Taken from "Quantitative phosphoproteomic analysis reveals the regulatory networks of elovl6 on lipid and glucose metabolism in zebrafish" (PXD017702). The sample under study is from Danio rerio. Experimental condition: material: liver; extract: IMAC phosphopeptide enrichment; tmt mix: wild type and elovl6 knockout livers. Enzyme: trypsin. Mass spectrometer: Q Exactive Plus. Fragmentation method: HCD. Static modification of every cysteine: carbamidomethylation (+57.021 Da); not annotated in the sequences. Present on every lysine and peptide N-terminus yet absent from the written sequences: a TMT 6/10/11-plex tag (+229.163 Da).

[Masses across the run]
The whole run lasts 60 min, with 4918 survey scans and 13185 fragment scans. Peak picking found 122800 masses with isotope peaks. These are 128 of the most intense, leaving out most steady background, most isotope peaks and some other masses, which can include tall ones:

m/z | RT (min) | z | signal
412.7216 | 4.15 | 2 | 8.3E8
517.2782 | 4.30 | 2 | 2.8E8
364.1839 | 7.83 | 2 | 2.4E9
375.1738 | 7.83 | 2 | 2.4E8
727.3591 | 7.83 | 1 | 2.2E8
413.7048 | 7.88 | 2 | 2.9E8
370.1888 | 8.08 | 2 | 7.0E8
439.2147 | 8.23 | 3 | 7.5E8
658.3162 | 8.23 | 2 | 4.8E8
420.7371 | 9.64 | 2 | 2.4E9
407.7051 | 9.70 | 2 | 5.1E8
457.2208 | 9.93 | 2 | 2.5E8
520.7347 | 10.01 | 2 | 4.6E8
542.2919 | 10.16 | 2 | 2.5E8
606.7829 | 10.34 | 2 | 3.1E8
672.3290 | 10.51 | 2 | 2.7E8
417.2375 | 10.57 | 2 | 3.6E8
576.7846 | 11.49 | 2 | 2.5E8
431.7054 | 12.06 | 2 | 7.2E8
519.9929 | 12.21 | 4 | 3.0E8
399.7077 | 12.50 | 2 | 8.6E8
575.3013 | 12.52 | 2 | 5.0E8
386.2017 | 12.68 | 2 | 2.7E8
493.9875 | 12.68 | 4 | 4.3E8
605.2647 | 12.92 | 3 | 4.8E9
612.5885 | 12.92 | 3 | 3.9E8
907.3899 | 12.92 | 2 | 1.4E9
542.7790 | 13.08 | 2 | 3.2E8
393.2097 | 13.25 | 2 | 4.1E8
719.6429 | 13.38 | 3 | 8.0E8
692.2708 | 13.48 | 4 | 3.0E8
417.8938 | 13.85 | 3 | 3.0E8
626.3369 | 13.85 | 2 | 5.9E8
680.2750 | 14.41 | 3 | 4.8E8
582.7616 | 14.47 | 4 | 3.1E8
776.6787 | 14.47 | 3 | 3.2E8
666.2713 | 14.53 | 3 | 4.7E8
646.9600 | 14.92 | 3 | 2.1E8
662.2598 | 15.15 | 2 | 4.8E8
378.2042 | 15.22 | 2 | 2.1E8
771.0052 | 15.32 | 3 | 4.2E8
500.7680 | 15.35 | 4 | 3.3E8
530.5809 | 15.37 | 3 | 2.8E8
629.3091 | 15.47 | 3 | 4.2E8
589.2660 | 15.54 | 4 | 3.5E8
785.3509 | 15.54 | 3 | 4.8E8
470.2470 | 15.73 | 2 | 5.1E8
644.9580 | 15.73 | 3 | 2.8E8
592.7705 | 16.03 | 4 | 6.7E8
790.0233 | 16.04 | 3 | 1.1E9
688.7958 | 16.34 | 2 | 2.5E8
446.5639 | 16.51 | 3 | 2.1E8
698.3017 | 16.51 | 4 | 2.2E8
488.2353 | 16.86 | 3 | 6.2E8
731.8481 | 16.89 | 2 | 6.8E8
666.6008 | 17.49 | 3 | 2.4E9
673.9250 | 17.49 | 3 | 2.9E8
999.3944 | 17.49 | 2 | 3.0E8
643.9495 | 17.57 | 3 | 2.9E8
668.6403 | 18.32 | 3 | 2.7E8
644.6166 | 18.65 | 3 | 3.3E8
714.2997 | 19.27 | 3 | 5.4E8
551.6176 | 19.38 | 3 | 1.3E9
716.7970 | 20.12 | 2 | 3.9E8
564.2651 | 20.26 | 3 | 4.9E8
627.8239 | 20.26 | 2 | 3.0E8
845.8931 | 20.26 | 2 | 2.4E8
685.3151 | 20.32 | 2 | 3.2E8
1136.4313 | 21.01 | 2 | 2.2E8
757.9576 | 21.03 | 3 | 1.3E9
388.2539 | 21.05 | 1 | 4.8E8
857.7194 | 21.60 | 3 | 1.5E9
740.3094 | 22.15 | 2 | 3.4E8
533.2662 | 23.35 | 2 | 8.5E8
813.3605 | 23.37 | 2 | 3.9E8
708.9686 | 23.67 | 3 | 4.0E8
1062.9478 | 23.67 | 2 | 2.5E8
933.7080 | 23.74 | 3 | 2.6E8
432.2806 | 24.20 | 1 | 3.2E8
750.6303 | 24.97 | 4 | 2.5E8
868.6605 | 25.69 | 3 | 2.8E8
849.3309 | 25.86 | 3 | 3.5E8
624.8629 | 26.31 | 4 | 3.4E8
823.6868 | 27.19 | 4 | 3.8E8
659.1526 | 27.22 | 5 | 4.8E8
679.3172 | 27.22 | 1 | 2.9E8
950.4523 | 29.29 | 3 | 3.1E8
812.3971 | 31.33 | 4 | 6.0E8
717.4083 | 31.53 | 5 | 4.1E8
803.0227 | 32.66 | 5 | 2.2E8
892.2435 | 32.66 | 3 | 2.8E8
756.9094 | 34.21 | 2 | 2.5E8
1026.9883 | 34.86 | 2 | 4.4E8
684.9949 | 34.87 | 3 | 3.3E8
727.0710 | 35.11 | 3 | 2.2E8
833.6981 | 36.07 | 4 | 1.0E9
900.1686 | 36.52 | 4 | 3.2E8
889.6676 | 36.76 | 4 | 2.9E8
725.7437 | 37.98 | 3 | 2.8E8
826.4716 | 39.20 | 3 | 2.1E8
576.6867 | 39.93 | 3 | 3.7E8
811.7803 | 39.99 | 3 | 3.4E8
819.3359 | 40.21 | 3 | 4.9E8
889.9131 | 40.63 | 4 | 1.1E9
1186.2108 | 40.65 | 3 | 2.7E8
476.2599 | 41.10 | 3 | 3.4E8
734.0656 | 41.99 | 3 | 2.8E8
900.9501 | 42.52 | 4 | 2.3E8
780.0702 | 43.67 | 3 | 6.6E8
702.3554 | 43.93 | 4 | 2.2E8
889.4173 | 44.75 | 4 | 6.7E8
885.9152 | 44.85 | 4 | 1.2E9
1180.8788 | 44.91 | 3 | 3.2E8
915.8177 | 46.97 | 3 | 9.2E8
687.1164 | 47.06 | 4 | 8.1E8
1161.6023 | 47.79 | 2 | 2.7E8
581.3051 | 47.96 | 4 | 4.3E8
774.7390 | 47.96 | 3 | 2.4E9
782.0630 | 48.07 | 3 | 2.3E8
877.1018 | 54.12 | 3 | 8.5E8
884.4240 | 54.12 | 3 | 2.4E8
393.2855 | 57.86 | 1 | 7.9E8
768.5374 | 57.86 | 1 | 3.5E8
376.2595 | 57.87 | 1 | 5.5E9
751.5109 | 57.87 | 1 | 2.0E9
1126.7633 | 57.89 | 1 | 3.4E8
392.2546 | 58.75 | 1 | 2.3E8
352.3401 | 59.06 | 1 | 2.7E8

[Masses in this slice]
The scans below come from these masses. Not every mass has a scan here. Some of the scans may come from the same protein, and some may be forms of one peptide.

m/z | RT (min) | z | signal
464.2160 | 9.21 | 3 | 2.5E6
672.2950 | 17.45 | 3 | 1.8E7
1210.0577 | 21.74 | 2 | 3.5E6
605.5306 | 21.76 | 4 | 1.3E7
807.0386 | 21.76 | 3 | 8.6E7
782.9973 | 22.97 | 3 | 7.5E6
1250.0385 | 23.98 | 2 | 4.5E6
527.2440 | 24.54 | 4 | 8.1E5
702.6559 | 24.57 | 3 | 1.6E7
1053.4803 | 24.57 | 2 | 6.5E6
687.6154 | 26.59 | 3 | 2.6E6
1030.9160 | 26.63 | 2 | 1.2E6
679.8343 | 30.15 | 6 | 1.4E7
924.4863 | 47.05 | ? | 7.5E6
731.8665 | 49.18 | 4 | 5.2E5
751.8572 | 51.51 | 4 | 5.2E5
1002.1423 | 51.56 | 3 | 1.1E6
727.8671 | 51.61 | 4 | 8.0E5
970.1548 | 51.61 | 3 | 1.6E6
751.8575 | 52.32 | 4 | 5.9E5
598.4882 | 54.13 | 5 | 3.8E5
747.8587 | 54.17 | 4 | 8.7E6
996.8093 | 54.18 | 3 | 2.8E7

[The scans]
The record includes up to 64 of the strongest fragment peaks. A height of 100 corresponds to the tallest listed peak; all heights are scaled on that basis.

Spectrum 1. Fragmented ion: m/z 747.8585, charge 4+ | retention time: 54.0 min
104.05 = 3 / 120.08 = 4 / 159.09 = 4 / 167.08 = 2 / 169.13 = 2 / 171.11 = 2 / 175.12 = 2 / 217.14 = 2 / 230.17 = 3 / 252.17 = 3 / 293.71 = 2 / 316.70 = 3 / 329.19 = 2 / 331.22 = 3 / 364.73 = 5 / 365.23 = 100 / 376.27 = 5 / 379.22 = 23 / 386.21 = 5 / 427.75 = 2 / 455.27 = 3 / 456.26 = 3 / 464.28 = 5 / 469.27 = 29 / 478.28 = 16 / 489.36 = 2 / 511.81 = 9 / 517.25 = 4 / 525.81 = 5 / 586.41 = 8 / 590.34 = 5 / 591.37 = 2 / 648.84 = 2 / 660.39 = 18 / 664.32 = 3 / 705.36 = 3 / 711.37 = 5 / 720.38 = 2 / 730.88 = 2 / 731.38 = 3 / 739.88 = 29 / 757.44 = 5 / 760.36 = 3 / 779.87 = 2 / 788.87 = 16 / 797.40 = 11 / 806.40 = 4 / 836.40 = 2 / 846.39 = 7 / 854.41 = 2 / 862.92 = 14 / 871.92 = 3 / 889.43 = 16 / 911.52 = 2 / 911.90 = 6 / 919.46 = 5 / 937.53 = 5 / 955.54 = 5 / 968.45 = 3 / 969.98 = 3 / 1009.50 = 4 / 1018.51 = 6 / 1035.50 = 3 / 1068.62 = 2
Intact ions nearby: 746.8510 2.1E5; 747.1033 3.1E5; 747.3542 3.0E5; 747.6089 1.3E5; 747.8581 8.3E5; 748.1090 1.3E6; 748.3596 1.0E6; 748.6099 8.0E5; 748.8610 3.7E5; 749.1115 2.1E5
Suggested sequence: TFLS(ph)PPTLMDGPPRLS(ph)PQFMGPGR
Certainty: confident
Fragment annotation: {"immonium M": 104.05, "immonium F": 120.08, "y1": 175.12, "intact tag": 230.17, "y3": 329.19, "b1": 331.22, "y4": 386.21, "y5": 517.25, "b3": 591.37, "b4-H3PO4": 660.39, "y6": 664.32, "y13-H3PO4(2+)": 711.37, "y14-H3PO4(2+)": 739.88, "b5-H3PO4": 757.44, "y13(2+)": 760.36, "y14-H2O(2+)": 779.87, "y14(2+)": 788.87, "y15-H3PO4(2+)": 797.40, "y15(2+)": 846.39, "y16-H3PO4(2+)": 862.92, "y8": 889.43, "y16(2+)": 911.90, "y17-H3PO4(2+)": 919.46, "b7-H3PO4": 955.54, "y17(2+)": 968.45, "y18-H3PO4(2+)": 969.98, "y19-H3PO4(2+)": 1018.51, "b7-H2O": 1035.50, "b8-H3PO4": 1068.62}

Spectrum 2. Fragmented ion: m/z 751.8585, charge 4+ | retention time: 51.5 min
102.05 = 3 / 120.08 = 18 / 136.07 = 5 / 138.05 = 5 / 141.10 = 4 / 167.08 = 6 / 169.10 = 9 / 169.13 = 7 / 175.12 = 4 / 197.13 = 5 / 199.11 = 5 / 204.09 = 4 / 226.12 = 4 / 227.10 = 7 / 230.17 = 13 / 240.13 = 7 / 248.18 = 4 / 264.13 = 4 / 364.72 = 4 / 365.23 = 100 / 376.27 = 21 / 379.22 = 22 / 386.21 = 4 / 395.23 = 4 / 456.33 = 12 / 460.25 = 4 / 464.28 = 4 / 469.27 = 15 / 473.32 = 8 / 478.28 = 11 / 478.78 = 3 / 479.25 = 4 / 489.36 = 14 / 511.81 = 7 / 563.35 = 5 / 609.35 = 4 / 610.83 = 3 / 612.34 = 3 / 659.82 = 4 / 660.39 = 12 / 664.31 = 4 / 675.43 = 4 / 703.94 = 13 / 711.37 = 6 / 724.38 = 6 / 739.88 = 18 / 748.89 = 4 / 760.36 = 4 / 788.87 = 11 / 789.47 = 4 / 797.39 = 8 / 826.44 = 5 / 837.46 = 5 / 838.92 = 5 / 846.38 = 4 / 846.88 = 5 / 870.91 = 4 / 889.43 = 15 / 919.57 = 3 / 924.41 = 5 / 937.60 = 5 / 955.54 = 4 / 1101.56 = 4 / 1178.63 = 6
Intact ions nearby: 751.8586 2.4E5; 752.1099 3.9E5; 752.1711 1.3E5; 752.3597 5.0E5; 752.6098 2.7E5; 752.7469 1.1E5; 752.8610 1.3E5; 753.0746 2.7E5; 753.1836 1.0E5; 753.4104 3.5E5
Compared with scan 1, this peptide measures about 16.00 Da heavier. Shared peaks include that scan's y1, y4, y6, y8, y13(2+), y14(2+) and y15(2+).
Suggested sequence: TFLS(ph)PPTLM(ox)DGPPRLS(ph)PQFMGPGR
Certainty: probable
Fragment annotation: {"immonium F": 120.08, "y1": 175.12, "intact tag": 230.17, "y4": 386.21, "b2": 478.28, "b4-H3PO4": 660.39, "y6": 664.31, "y13-H3PO4(2+)": 711.37, "y14-H3PO4(2+)": 739.88, "y13(2+)": 760.36, "y14(2+)": 788.87, "y15-H3PO4(2+)": 797.39, "y15(2+)": 846.38, "y15(2+) isotope": 846.88, "y16-H3PO4(2+)": 870.91, "y8": 889.43, "b7-H3PO4": 955.54}

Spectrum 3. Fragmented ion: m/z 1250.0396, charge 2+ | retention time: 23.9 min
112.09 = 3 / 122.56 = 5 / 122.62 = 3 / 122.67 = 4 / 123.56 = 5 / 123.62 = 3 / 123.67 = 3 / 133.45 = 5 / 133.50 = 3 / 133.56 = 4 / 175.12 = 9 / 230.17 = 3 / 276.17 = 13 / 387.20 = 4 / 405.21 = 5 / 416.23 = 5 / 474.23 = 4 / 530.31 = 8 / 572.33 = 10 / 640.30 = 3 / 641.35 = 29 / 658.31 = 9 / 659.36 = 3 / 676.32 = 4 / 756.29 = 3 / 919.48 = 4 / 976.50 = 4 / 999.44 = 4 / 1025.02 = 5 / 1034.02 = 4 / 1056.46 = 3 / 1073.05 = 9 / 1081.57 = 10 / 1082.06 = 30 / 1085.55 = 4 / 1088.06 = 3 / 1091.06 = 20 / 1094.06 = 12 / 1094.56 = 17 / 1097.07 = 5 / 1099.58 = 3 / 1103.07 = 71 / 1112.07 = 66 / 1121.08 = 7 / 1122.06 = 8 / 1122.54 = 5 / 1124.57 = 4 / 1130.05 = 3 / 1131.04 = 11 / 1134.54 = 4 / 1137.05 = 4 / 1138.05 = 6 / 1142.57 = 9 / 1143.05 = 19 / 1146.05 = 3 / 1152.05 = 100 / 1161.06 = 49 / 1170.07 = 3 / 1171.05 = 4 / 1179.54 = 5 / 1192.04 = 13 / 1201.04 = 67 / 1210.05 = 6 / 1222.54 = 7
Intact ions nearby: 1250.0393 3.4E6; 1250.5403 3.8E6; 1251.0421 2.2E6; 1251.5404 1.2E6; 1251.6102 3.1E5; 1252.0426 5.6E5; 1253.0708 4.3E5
Suggested sequence: GERS(ph)PYGPS(ph)PLGRPSS(ph)ETR
Certainty: possible
Runners-up: GERSPY(ph)GPS(ph)PLGRPSS(ph)ETR [unlikely]; GERS(ph)PYGPS(ph)PLGRPS(ph)SETR [unlikely]
Fragment annotation, taking the likeliest candidate: {"immonium R-NH3": 112.09, "y1": 175.12, "intact tag": 230.17, "y2": 276.17, "y3-H2O": 387.20, "y3": 405.21, "b2": 416.23, "y4-H3PO4": 474.23, "b3": 572.33, "b4-H3PO4": 641.35, "y6-H3PO4": 658.31, "y6": 756.29, "b6": 999.44, "b7": 1056.46, "y10-H3PO4": 1081.57, "y10": 1179.54, "precursor-H3PO4(2+)": 1201.04, "b9-H3PO4": 1222.54}

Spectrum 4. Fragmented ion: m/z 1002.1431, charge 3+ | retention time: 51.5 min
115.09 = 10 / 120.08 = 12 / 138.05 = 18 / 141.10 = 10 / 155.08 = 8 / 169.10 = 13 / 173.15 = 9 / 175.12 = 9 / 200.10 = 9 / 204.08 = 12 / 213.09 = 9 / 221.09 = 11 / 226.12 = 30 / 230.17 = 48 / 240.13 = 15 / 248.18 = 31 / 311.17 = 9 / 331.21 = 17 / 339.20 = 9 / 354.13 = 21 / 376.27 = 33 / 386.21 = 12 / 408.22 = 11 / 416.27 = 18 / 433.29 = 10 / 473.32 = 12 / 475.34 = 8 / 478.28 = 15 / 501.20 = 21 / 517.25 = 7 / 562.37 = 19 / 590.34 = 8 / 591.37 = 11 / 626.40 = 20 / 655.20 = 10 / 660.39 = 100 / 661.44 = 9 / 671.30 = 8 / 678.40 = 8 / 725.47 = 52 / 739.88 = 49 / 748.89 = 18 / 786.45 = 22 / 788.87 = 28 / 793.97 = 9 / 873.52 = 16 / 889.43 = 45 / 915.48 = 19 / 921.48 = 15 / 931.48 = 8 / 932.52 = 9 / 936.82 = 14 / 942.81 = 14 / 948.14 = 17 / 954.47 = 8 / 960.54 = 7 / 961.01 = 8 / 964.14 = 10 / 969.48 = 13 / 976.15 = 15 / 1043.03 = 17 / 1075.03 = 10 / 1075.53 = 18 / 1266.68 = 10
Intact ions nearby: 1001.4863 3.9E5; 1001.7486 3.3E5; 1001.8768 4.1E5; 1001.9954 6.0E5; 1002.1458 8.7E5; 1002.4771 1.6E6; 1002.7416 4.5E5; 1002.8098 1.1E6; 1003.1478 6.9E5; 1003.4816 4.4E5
Same neutral mass as scan 2, in a different charge state and at about the same time. Shared peaks include that scan's b2, y1, y4, y8 and y14(2+).
Suggested sequence: TFLS(ph)PPTLM(ox)DGPPRLS(ph)PQFMGPGR
Certainty: likely
Runners-up: TFLSPPT(ph)LM(ox)DGPPRLS(ph)PQFMGPGR [unlikely]
Fragment annotation, taking the likeliest candidate: {"immonium F": 120.08, "y1": 175.12, "intact tag": 230.17, "b1": 331.21, "y4": 386.21, "b2": 478.28, "y5": 517.25, "b3": 591.37, "b4-H3PO4": 660.39, "int(PPTLM(ox)D)": 671.30, "y14-H3PO4(2+)": 739.88, "y14(2+)": 788.87, "y8": 889.43, "precursor-H3PO4(3+)": 969.48, "y20-H3PO4(2+)": 1075.03, "y20-H3PO4(2+) isotope": 1075.53}

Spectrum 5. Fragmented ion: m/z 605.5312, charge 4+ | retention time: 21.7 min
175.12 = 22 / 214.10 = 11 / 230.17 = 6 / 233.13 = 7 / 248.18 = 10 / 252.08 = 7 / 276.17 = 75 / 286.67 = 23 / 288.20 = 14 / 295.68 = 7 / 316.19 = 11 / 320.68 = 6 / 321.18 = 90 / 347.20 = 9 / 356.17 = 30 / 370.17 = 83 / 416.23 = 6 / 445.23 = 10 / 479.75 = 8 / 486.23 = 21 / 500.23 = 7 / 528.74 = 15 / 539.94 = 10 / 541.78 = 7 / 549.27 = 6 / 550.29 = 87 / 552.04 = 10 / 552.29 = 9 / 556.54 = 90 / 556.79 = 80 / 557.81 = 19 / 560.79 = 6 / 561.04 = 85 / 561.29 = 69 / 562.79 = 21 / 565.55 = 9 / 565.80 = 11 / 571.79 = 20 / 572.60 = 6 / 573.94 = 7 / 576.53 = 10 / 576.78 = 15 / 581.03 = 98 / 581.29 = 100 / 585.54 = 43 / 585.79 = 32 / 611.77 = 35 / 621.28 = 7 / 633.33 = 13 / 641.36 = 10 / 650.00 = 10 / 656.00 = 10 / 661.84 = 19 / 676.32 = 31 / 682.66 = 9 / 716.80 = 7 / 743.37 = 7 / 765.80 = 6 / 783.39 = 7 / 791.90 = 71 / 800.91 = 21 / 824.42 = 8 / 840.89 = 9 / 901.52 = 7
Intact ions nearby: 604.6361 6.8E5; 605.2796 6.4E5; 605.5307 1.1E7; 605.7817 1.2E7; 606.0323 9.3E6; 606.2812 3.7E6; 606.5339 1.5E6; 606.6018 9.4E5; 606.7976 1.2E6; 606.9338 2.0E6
Suggested sequence: GERS(ph)PYGPS(ph)PLGRPSSETR
Certainty: confident
Fragment annotation: {"y1": 175.12, "intact tag": 230.17, "y2": 276.17, "b3(2+)": 286.67, "b4-H3PO4(2+)": 321.18, "b4(2+)": 370.17, "b2": 416.23, "y8(2+)": 445.23, "b7-H3PO4(2+)": 479.75, "b6(2+)": 500.23, "b7(2+)": 528.74, "y10-NH3(2+)": 541.78, "y10(2+)": 550.29, "precursor-H3PO4(4+)": 581.03, "precursor-H3PO4(4+) isotope": 581.29, "b9-H3PO4(2+)": 611.77, "y12-H3PO4(2+)": 633.33, "b4-H3PO4": 641.36, "y13-H3PO4(2+)": 661.84, "y6": 676.32, "y14-H3PO4(2+)": 743.37, "y15-H3PO4(2+)": 791.90, "y15(2+)": 840.89}

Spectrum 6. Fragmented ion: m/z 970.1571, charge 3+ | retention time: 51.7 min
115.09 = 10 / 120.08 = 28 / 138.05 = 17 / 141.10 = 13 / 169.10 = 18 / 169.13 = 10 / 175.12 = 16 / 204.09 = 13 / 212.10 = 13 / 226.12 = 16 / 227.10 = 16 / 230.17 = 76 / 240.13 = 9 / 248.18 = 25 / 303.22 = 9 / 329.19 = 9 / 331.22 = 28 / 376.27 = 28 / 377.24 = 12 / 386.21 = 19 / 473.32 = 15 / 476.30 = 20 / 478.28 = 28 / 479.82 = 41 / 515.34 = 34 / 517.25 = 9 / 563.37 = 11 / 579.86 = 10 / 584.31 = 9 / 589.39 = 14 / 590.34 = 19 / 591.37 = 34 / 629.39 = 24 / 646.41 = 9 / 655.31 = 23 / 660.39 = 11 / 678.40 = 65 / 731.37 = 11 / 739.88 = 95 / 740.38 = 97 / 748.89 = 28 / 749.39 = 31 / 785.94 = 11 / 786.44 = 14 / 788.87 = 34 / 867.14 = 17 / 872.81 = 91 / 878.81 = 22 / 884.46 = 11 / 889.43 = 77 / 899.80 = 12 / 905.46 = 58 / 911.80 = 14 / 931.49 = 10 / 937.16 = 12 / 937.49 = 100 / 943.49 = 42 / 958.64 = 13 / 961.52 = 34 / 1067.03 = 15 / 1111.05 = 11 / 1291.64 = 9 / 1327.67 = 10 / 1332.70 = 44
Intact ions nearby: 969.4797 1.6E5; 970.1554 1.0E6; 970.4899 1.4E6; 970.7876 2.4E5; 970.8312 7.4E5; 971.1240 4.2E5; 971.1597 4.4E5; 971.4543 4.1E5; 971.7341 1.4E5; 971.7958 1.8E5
Relative to scan 1, this peptide measures about 79.96 Da lighter. The peaks in common include that scan's b1, b3, y1, y3, y4, y5, y8 and y14(2+).
Suggested sequence: TFLSPPTLMDGPPRLS(ph)PQFMGPGR
Certainty: probable
Fragment annotation: {"immonium F": 120.08, "y1": 175.12, "int(GPG)": 212.10, "intact tag": 230.17, "a1": 303.22, "y3": 329.19, "b1": 331.22, "y4": 386.21, "b2": 478.28, "y5": 517.25, "a3": 563.37, "b3": 591.37, "int(PPTLMD)": 655.31, "b4-H2O": 660.39, "b4": 678.40, "y14-H3PO4(2+)": 739.88, "y14-H3PO4(2+) isotope": 740.38, "y14(2+)": 788.87, "y8": 889.43, "precursor-H3PO4(3+)": 937.49, "b16-H3PO4(2+)": 961.52, "y20-H3PO4(2+)": 1067.03, "b10": 1332.70}

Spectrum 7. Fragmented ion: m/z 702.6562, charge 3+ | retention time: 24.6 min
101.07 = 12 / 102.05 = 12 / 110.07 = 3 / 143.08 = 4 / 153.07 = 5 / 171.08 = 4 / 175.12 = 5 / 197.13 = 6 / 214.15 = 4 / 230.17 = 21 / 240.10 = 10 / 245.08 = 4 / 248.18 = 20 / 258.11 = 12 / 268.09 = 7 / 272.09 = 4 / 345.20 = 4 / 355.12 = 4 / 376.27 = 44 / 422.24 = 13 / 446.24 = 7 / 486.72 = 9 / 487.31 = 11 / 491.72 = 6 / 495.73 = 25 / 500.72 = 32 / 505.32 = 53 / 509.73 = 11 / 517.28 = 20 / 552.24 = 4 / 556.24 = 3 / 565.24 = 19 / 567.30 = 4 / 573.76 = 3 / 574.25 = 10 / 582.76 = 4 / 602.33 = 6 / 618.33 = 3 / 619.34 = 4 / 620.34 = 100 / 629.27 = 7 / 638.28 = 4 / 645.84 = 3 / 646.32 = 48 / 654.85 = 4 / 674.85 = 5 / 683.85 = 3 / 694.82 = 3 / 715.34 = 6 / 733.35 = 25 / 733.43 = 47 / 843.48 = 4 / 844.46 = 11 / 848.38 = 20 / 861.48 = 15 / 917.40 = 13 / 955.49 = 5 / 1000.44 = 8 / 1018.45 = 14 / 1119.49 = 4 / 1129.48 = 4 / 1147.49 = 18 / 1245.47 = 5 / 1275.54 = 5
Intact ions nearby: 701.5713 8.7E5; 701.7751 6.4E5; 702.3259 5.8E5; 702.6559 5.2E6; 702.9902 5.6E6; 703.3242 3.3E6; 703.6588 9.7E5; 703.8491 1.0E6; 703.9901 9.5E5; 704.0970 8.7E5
Suggested sequence: DTAESDS(ph)TEQLDEK
Certainty: probable
Fragment annotation: {"immonium Q": 101.07, "immonium E": 102.05, "intact tag": 230.17, "int(EQ-H2O)": 240.10, "int(DE)": 245.08, "int(EQ)": 258.11, "b1": 345.20, "y1": 376.27, "y5-H2O(2+)": 422.24, "b2": 446.24, "y2-H2O": 487.31, "y2": 505.32, "b3": 517.28, "y3-H2O": 602.33, "a4": 618.33, "y3": 620.34, "b4": 646.32, "b5-H2O": 715.34, "b5": 733.35, "y4": 733.43, "y5-H2O": 843.48, "y5-NH3": 844.46, "b6": 848.38, "y5": 861.48, "b7-H3PO4": 917.40, "b8-H3PO4": 1018.45, "b9-H3PO4": 1147.49, "b9": 1245.47, "b10-H3PO4": 1275.54}

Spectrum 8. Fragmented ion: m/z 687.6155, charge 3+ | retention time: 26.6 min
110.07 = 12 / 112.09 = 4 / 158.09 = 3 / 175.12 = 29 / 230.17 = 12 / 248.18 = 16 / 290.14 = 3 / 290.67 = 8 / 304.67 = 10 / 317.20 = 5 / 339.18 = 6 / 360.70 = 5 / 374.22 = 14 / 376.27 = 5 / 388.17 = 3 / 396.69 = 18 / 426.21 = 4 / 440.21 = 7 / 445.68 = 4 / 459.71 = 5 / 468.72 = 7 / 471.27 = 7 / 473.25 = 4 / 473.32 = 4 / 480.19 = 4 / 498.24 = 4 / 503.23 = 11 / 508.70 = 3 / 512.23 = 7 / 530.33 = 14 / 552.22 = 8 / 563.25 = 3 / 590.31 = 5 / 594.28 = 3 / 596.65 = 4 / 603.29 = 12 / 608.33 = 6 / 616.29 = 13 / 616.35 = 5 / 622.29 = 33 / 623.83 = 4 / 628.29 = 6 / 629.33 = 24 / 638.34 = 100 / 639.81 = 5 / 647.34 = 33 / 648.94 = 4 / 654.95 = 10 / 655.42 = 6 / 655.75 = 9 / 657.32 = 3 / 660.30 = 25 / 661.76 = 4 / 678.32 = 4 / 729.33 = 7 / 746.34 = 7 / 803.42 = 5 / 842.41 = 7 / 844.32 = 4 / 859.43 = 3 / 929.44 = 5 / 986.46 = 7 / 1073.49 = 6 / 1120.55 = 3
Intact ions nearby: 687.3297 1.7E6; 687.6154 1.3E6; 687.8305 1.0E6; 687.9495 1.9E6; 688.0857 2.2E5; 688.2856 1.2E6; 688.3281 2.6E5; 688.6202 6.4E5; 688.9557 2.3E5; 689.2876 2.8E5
Suggested sequence: SGPHS(ph)DSGSLS(ph)PSWDR
Certainty: confident
Fragment annotation: {"immonium H": 110.07, "immonium R-NH3": 112.09, "y1-NH3": 158.09, "y1": 175.12, "intact tag": 230.17, "y2": 290.14, "b4(2+)": 304.67, "b1": 317.20, "b5-H3PO4(2+)": 339.18, "b2": 374.22, "b5(2+)": 388.17, "b6-H3PO4(2+)": 396.69, "b7-H3PO4(2+)": 440.21, "b6(2+)": 445.68, "b8-H3PO4(2+)": 468.72, "b3": 471.27, "b7-H2O(2+)": 480.19, "b8-H2O(2+)": 508.70, "b9-H3PO4(2+)": 512.23, "b9-H2O(2+)": 552.22, "y4": 563.25, "b4": 608.33, "precursor-H3PO4(3+)": 654.95, "y5": 660.30, "y6-H3PO4": 729.33, "y7-H3PO4": 842.41, "y8-H3PO4": 929.44, "y9-H3PO4": 986.46, "y10-H3PO4": 1073.49}

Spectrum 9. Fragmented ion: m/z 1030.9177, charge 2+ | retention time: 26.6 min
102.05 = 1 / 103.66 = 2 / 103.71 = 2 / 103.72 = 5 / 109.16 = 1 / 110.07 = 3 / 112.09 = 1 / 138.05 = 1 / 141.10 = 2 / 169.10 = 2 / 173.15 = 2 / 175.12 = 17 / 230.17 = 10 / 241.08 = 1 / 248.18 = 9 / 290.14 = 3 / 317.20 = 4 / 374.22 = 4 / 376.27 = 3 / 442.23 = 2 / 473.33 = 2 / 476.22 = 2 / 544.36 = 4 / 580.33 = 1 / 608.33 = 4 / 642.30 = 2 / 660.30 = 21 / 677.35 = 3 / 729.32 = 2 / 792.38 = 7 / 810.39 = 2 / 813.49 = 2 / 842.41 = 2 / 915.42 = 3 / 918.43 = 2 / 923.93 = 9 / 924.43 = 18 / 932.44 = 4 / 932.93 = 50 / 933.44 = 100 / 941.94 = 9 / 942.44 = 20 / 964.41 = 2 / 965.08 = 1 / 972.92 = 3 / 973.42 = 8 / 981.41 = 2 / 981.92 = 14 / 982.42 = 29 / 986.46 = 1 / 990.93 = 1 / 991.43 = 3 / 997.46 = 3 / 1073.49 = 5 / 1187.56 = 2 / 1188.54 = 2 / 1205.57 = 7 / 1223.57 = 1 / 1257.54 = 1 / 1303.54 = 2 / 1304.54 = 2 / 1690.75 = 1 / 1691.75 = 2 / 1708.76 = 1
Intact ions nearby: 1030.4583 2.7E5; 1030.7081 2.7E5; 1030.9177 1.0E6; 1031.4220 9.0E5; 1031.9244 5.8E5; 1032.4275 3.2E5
Same neutral mass as scan 8, in a different charge state and at about the same time. The peaks in common include scan 8's b1, b2, b4, y1, y2 and y5.
Suggested sequence: SGPHS(ph)DSGSLS(ph)PSWDR
Certainty: probable
Fragment annotation: {"immonium H": 110.07, "immonium R-NH3": 112.09, "y1": 175.12, "intact tag": 230.17, "y2": 290.14, "b1": 317.20, "b2": 374.22, "y3": 476.22, "a4": 580.33, "b4": 608.33, "y5-H2O": 642.30, "y5": 660.30, "b5-H3PO4": 677.35, "y6-H3PO4": 729.32, "b6-H3PO4": 792.38, "y7-H3PO4": 842.41, "precursor-H3PO4(2+)": 981.92, "precursor-H3PO4(2+) isotope": 982.42, "y9-H3PO4": 986.46, "y10-H3PO4": 1073.49, "b11-H3PO4": 1303.54, "b11-H3PO4 isotope": 1304.54}

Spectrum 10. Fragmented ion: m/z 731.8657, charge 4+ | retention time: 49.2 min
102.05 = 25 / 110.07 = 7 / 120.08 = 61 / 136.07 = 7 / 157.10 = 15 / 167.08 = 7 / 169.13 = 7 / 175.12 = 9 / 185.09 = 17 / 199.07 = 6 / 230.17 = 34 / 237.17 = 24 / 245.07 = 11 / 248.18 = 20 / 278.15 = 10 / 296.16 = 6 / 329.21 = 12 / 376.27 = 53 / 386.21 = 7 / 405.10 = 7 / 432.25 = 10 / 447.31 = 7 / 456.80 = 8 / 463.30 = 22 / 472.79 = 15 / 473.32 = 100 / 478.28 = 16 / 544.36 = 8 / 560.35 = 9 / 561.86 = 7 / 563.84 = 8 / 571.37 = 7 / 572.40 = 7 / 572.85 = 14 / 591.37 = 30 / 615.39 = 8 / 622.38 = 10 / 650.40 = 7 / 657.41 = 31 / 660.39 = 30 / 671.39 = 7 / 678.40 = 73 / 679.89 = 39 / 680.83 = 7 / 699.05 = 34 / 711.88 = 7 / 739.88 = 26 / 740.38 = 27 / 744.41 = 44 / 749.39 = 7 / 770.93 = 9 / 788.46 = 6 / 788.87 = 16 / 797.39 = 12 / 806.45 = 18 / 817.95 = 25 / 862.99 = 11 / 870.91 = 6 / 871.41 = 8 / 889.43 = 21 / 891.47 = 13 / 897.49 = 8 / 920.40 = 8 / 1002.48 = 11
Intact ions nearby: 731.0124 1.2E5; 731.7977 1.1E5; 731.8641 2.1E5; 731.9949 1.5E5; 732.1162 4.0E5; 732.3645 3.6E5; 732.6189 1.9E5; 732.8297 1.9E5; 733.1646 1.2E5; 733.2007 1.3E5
Compared with scan 2, this peptide measures about 79.97 Da lighter. Shared peaks include that scan's b2, y1, y4, y8 and y14(2+).
Suggested sequence: TFLSPPTLM(ox)DGPPRLS(ph)PQFMGPGR
Certainty: probable
Fragment annotation: {"immonium F": 120.08, "y1": 175.12, "intact tag": 230.17, "int(PPT-H2O)": 278.15, "int(PPT)": 296.16, "y4": 386.21, "b2": 478.28, "b3": 591.37, "a4": 650.40, "b4-H2O": 660.39, "b4": 678.40, "y14-H3PO4(2+)": 739.88, "y14-H3PO4(2+) isotope": 740.38, "y14(2+)": 788.87, "y15-H3PO4(2+)": 797.39, "y16-H3PO4(2+)": 870.91, "y16-H3PO4(2+) isotope": 871.41, "y8": 889.43}

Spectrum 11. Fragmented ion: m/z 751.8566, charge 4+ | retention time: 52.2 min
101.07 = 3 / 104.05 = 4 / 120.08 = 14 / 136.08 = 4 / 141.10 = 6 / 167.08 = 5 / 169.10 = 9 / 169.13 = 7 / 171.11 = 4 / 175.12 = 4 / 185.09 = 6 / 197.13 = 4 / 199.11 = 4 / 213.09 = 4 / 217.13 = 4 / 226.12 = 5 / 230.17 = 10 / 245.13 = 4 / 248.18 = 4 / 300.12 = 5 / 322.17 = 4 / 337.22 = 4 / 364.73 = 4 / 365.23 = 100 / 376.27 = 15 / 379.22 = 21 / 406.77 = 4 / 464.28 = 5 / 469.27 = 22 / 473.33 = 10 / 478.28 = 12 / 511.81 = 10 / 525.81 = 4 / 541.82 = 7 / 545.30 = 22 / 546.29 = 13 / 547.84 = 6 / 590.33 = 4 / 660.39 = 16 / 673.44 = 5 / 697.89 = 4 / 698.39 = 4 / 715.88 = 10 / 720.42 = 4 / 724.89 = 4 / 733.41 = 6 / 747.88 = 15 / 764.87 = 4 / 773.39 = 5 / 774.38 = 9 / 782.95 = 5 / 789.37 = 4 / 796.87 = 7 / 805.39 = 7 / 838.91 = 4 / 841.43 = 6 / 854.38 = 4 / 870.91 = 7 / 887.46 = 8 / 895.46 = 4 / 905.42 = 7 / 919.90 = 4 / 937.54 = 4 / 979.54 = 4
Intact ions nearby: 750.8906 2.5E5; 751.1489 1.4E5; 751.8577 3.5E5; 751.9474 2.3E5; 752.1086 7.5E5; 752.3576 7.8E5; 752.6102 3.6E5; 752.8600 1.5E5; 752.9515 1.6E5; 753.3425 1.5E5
Compared with scan 1, this peptide measures about 15.99 Da heavier. The peaks in common include that scan's y1. Moved by the same mass, divided by the ion's charge: that scan's y8 to 905.42, y14(2+) to 796.87, y15(2+) to 854.38, y16(2+) to 919.90.
Suggested sequence: TFLS(ph)PPTLMDGPPRLS(ph)PQFM(ox)GPGR
Certainty: probable
Fragment annotation: {"immonium Q": 101.07, "immonium M": 104.05, "immonium F": 120.08, "y1": 175.12, "intact tag": 230.17, "b2": 478.28, "b4-H3PO4": 660.39, "y14-H3PO4(2+)": 747.88, "y14-CH4SO(2+)": 764.87, "y14(2+)": 796.87, "y15-H3PO4(2+)": 805.39, "y8-CH4SO": 841.43, "y15(2+)": 854.38, "y16-H3PO4(2+)": 870.91, "y8": 905.42, "y16(2+)": 919.90}

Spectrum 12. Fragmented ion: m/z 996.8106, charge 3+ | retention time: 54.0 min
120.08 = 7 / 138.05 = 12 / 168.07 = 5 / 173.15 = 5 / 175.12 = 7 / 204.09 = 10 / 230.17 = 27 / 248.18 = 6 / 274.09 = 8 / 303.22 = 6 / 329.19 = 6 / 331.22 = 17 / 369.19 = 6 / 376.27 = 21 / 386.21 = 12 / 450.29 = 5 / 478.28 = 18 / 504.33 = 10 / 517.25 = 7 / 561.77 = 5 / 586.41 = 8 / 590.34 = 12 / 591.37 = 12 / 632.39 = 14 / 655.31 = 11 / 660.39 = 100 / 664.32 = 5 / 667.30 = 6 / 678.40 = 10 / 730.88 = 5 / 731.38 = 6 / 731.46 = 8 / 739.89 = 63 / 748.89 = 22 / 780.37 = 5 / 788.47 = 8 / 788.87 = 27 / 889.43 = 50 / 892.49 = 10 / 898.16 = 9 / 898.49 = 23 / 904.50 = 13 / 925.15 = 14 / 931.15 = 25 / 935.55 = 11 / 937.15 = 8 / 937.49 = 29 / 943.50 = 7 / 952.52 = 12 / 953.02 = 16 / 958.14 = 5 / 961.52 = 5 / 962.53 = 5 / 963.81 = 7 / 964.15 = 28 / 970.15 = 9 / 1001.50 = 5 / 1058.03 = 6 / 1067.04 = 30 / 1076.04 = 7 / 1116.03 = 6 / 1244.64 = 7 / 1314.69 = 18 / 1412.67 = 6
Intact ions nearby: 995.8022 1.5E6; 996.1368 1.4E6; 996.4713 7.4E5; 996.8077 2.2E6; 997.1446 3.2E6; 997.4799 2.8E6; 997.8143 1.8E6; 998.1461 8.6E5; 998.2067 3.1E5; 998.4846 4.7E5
Same neutral mass as scan 1, in a different charge state and at about the same time. The peaks in common include that scan's b3, y1, y3, y4, y5, y6, y8 and y14(2+).
Suggested sequence: TFLS(ph)PPTLMDGPPRLS(ph)PQFMGPGR
Certainty: probable
Fragment annotation: {"immonium F": 120.08, "y1": 175.12, "intact tag": 230.17, "a1": 303.22, "y3": 329.19, "b1": 331.22, "y4-NH3": 369.19, "y4": 386.21, "a2": 450.29, "b2": 478.28, "y5": 517.25, "b3": 591.37, "int(PPTLMD)": 655.31, "b4-H3PO4": 660.39, "y6": 664.32, "y14-H3PO4(2+)": 739.89, "y14(2+)": 788.87, "y8": 889.43, "precursor-H3PO4(3+)": 964.15, "b16-H3PO4(2+)": 1001.50, "y20-H3PO4(2+)": 1067.04, "y20(2+)": 1116.03, "b10-H3PO4": 1314.69, "b10": 1412.67}

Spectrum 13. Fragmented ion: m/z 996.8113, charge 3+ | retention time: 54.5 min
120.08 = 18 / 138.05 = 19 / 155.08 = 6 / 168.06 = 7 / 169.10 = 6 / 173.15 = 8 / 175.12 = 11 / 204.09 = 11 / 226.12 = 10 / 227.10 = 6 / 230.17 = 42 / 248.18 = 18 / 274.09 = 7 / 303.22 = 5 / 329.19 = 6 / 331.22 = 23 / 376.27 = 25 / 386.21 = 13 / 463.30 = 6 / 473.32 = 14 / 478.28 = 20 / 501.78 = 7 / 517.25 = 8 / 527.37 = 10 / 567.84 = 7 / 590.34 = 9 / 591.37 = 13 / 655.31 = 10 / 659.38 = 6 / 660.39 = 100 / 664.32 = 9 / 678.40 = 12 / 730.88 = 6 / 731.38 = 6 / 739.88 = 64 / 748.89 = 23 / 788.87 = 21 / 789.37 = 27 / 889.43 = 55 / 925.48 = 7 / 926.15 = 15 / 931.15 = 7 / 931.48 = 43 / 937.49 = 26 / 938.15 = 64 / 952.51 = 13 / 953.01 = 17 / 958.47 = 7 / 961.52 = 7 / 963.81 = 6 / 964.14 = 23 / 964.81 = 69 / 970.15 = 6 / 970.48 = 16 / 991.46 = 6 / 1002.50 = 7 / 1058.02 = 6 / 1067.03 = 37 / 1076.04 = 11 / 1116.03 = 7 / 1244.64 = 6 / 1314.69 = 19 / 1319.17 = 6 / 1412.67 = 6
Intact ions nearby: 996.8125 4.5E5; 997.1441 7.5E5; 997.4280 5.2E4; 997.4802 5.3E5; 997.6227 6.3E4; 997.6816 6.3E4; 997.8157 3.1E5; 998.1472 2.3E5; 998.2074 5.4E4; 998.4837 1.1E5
Same precursor as scan 12. Shared peaks include that scan's y1, y3, y4, y5, y6, y8, y14(2+) and y20(2+).
Suggested sequence: TFLS(ph)PPTLMDGPPRLS(ph)PQFMGPGR
Certainty: probable
Fragment annotation: {"immonium F": 120.08, "int(GP)": 155.08, "y1": 175.12, "int(PQ)": 226.12, "intact tag": 230.17, "a1": 303.22, "y3": 329.19, "b1": 331.22, "y4": 386.21, "b2": 478.28, "y5": 517.25, "b3": 591.37, "int(PPTLMD)": 655.31, "b4-H3PO4": 660.39, "y6": 664.32, "y14-H3PO4(2+)": 739.88, "y14(2+)": 788.87, "y14(2+) isotope": 789.37, "y8": 889.43, "precursor-H3PO4(3+)": 964.14, "y20-H3PO4(2+)": 1067.03, "y20(2+)": 1116.03, "b10-H3PO4": 1314.69, "b10": 1412.67}

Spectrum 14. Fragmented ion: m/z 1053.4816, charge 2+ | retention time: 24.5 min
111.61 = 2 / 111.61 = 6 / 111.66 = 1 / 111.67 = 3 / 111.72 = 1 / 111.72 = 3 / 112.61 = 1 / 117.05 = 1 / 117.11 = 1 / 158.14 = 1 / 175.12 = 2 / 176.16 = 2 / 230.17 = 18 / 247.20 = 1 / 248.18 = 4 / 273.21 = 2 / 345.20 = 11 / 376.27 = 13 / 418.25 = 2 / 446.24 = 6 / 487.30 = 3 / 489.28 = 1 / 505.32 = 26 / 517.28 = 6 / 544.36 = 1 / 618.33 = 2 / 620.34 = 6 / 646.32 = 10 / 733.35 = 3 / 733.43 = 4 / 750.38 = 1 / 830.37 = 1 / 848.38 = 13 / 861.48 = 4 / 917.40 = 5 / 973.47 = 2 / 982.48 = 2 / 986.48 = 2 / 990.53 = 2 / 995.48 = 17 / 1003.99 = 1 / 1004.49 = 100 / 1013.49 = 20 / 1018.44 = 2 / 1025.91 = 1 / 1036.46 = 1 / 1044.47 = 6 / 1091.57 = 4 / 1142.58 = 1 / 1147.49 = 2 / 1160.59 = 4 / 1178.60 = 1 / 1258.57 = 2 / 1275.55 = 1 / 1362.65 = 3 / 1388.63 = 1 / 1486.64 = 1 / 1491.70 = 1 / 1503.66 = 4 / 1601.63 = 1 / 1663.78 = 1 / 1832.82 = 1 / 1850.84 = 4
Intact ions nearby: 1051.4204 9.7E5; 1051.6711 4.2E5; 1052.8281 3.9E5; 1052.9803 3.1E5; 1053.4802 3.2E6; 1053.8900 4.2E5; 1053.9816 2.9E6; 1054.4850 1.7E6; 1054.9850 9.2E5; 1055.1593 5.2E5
Same neutral mass as scan 7, at another charge and at about the same time. The peaks in common include scan 7's b4, b5, b6, y1, y2, y3, y4 and y5.
Suggested sequence: DTAESDS(ph)TEQLDEK
Certainty: confident
Fragment annotation: {"intact tag": 230.17, "b1": 345.20, "y1": 376.27, "a2": 418.25, "b2": 446.24, "y2-H2O": 487.30, "a3": 489.28, "y2": 505.32, "b3": 517.28, "a4": 618.33, "y3": 620.34, "b4": 646.32, "b5": 733.35, "y4": 733.43, "b6-H2O": 830.37, "b6": 848.38, "y5": 861.48, "b7-H3PO4": 917.40, "y6": 990.53, "precursor-H3PO4(2+)": 1004.49, "b8-H3PO4": 1018.44, "precursor-H2O(2+)": 1044.47, "y7": 1091.57, "b9-H3PO4": 1147.49, "y8-H3PO4": 1160.59, "y8": 1258.57, "b10-H3PO4": 1275.55, "y10-H3PO4": 1362.65, "b11-H3PO4": 1388.63, "y11-H3PO4": 1491.70, "b12-H3PO4": 1503.66, "b12": 1601.63, "y13-H3PO4": 1663.78}

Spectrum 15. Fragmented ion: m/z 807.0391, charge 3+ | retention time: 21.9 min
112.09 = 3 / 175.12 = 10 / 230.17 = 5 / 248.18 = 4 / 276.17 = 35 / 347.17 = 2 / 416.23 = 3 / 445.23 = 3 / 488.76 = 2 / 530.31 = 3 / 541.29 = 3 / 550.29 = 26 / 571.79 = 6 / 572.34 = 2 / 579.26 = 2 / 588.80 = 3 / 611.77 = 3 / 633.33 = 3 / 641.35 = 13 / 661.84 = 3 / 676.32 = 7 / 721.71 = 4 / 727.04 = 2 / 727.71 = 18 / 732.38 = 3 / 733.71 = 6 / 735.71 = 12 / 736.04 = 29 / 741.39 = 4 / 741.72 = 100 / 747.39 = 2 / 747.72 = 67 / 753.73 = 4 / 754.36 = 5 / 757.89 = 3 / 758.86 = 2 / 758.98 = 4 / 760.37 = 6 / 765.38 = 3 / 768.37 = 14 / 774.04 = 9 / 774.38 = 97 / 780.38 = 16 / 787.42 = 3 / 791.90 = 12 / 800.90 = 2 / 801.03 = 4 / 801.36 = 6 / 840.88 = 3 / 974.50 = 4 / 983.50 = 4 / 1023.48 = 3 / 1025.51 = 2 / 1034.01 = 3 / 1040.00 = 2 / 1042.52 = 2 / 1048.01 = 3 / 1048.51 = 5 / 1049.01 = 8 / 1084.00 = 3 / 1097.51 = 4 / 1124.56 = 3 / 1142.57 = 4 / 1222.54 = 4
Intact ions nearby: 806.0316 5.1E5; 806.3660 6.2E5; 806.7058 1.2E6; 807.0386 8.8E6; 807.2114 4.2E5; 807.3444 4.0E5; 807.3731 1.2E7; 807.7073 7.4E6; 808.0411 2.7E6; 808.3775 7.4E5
The same neutral mass as scan 5, in a different charge state and at about the same time. Recurring here: that scan's b2, y1, y2, y6, y8(2+), y10(2+) and y15(2+).
Suggested sequence: GERS(ph)PYGPS(ph)PLGRPSSETR
Certainty: confident
Fragment annotation: {"y1": 175.12, "y2": 276.17, "b2": 416.23, "y8(2+)": 445.23, "y10-H2O(2+)": 541.29, "y10(2+)": 550.29, "b3": 572.34, "b9-H3PO4(2+)": 611.77, "y12-H3PO4(2+)": 633.33, "b4-H3PO4": 641.35, "y13-H3PO4(2+)": 661.84, "y6": 676.32, "precursor-H3PO4(3+)": 774.38, "y15-H3PO4(2+)": 791.90, "precursor-H2O(3+)": 801.03, "precursor-NH3(3+)": 801.36, "y15(2+)": 840.88, "b17-H3PO4(2+)": 1023.48, "b9-H3PO4": 1222.54}

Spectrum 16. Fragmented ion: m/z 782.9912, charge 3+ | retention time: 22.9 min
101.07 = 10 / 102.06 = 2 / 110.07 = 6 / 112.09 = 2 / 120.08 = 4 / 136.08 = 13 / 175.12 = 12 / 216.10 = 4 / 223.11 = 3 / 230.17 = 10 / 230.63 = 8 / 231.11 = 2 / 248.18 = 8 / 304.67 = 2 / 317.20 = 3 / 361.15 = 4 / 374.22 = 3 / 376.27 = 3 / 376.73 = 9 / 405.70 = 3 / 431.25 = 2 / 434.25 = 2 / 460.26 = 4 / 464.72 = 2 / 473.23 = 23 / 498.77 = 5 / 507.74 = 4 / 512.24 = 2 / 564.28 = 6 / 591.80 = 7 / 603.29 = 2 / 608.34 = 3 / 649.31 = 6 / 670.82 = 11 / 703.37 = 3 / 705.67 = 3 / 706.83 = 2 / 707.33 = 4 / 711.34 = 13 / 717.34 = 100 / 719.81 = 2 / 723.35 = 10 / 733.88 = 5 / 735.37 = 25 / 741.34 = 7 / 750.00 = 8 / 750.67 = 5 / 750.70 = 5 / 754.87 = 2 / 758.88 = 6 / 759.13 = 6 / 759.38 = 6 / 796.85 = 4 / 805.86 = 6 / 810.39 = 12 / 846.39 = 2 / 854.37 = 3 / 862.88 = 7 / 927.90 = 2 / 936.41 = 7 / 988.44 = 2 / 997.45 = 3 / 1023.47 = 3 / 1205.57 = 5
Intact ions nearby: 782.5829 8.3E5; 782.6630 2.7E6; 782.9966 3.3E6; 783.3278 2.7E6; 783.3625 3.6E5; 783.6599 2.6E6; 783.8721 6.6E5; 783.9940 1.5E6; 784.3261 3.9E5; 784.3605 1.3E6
Suggested sequence: SGPHSDS(ph)GSLS(ph)PSWDRER selected as M+1
Certainty: possible
Runners-up: SGPHSDSGS(ph)LS(ph)PSWDRER selected as M+1 [possible]
Fragment annotation, taking the likeliest candidate: {"immonium E": 102.06, "immonium H": 110.07, "immonium R-NH3": 112.09, "y1": 175.12, "intact tag": 230.17, "y3(2+)": 230.63, "b4(2+)": 304.67, "b1": 317.20, "b2": 374.22, "b6(2+)": 405.70, "y3": 460.26, "y7(2+)": 473.23, "y8-H3PO4(2+)": 507.74, "b9-H3PO4(2+)": 512.24, "y9-H3PO4(2+)": 564.28, "b4": 608.34, "y12-H3PO4(2+)": 719.81, "precursor-H3PO4(3+)": 750.00, "b6": 810.39, "b9-H3PO4": 1023.47}

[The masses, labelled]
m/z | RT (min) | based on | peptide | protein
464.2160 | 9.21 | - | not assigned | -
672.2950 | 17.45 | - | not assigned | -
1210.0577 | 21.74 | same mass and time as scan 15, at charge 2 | GERS(ph)PYGPS(ph)PLGRPSSETR | mia2
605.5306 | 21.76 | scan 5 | GERS(ph)PYGPS(ph)PLGRPSSETR | mia2
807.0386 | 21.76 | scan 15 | GERS(ph)PYGPS(ph)PLGRPSSETR | mia2
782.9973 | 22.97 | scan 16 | SGPHSDS(ph)GSLS(ph)PSWDRER selected as M+1 (site uncertain) | mia2
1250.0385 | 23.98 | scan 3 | GERS(ph)PYGPS(ph)PLGRPSS(ph)ETR (site uncertain) | mia2
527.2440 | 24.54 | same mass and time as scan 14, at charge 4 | DTAESDS(ph)TEQLDEK | mia2
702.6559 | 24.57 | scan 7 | DTAESDS(ph)TEQLDEK | mia2
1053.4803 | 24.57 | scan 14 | DTAESDS(ph)TEQLDEK | mia2
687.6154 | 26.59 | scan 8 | SGPHS(ph)DSGSLS(ph)PSWDR | mia2
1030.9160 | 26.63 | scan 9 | SGPHS(ph)DSGSLS(ph)PSWDR | mia2
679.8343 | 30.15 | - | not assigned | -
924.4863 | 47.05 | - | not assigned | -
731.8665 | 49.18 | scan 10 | TFLSPPTLM(ox)DGPPRLS(ph)PQFMGPGR | mia2
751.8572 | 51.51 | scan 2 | TFLS(ph)PPTLM(ox)DGPPRLS(ph)PQFMGPGR | mia2
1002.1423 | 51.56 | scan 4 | TFLS(ph)PPTLM(ox)DGPPRLS(ph)PQFMGPGR (site uncertain) | mia2
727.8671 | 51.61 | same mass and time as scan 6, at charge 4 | TFLSPPTLMDGPPRLS(ph)PQFMGPGR | mia2
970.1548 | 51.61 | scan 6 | TFLSPPTLMDGPPRLS(ph)PQFMGPGR | mia2
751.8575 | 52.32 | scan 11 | TFLS(ph)PPTLMDGPPRLS(ph)PQFM(ox)GPGR | mia2
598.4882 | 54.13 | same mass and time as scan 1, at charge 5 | TFLS(ph)PPTLMDGPPRLS(ph)PQFMGPGR | mia2
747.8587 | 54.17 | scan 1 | TFLS(ph)PPTLMDGPPRLS(ph)PQFMGPGR | mia2
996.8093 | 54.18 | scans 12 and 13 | TFLS(ph)PPTLMDGPPRLS(ph)PQFMGPGR | mia2

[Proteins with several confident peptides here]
- Scans 1, 2, 3, 4, 5, 6, 7, 8, 9, 10, 11, 12, 13, 14, 15 and 16: 5 peptides of CTAGE family member 5 precursor (mia2, A0AB13AB75). These scans cover residues 676-689, 2364-2406 and 2424-2441 of its 2628 residues.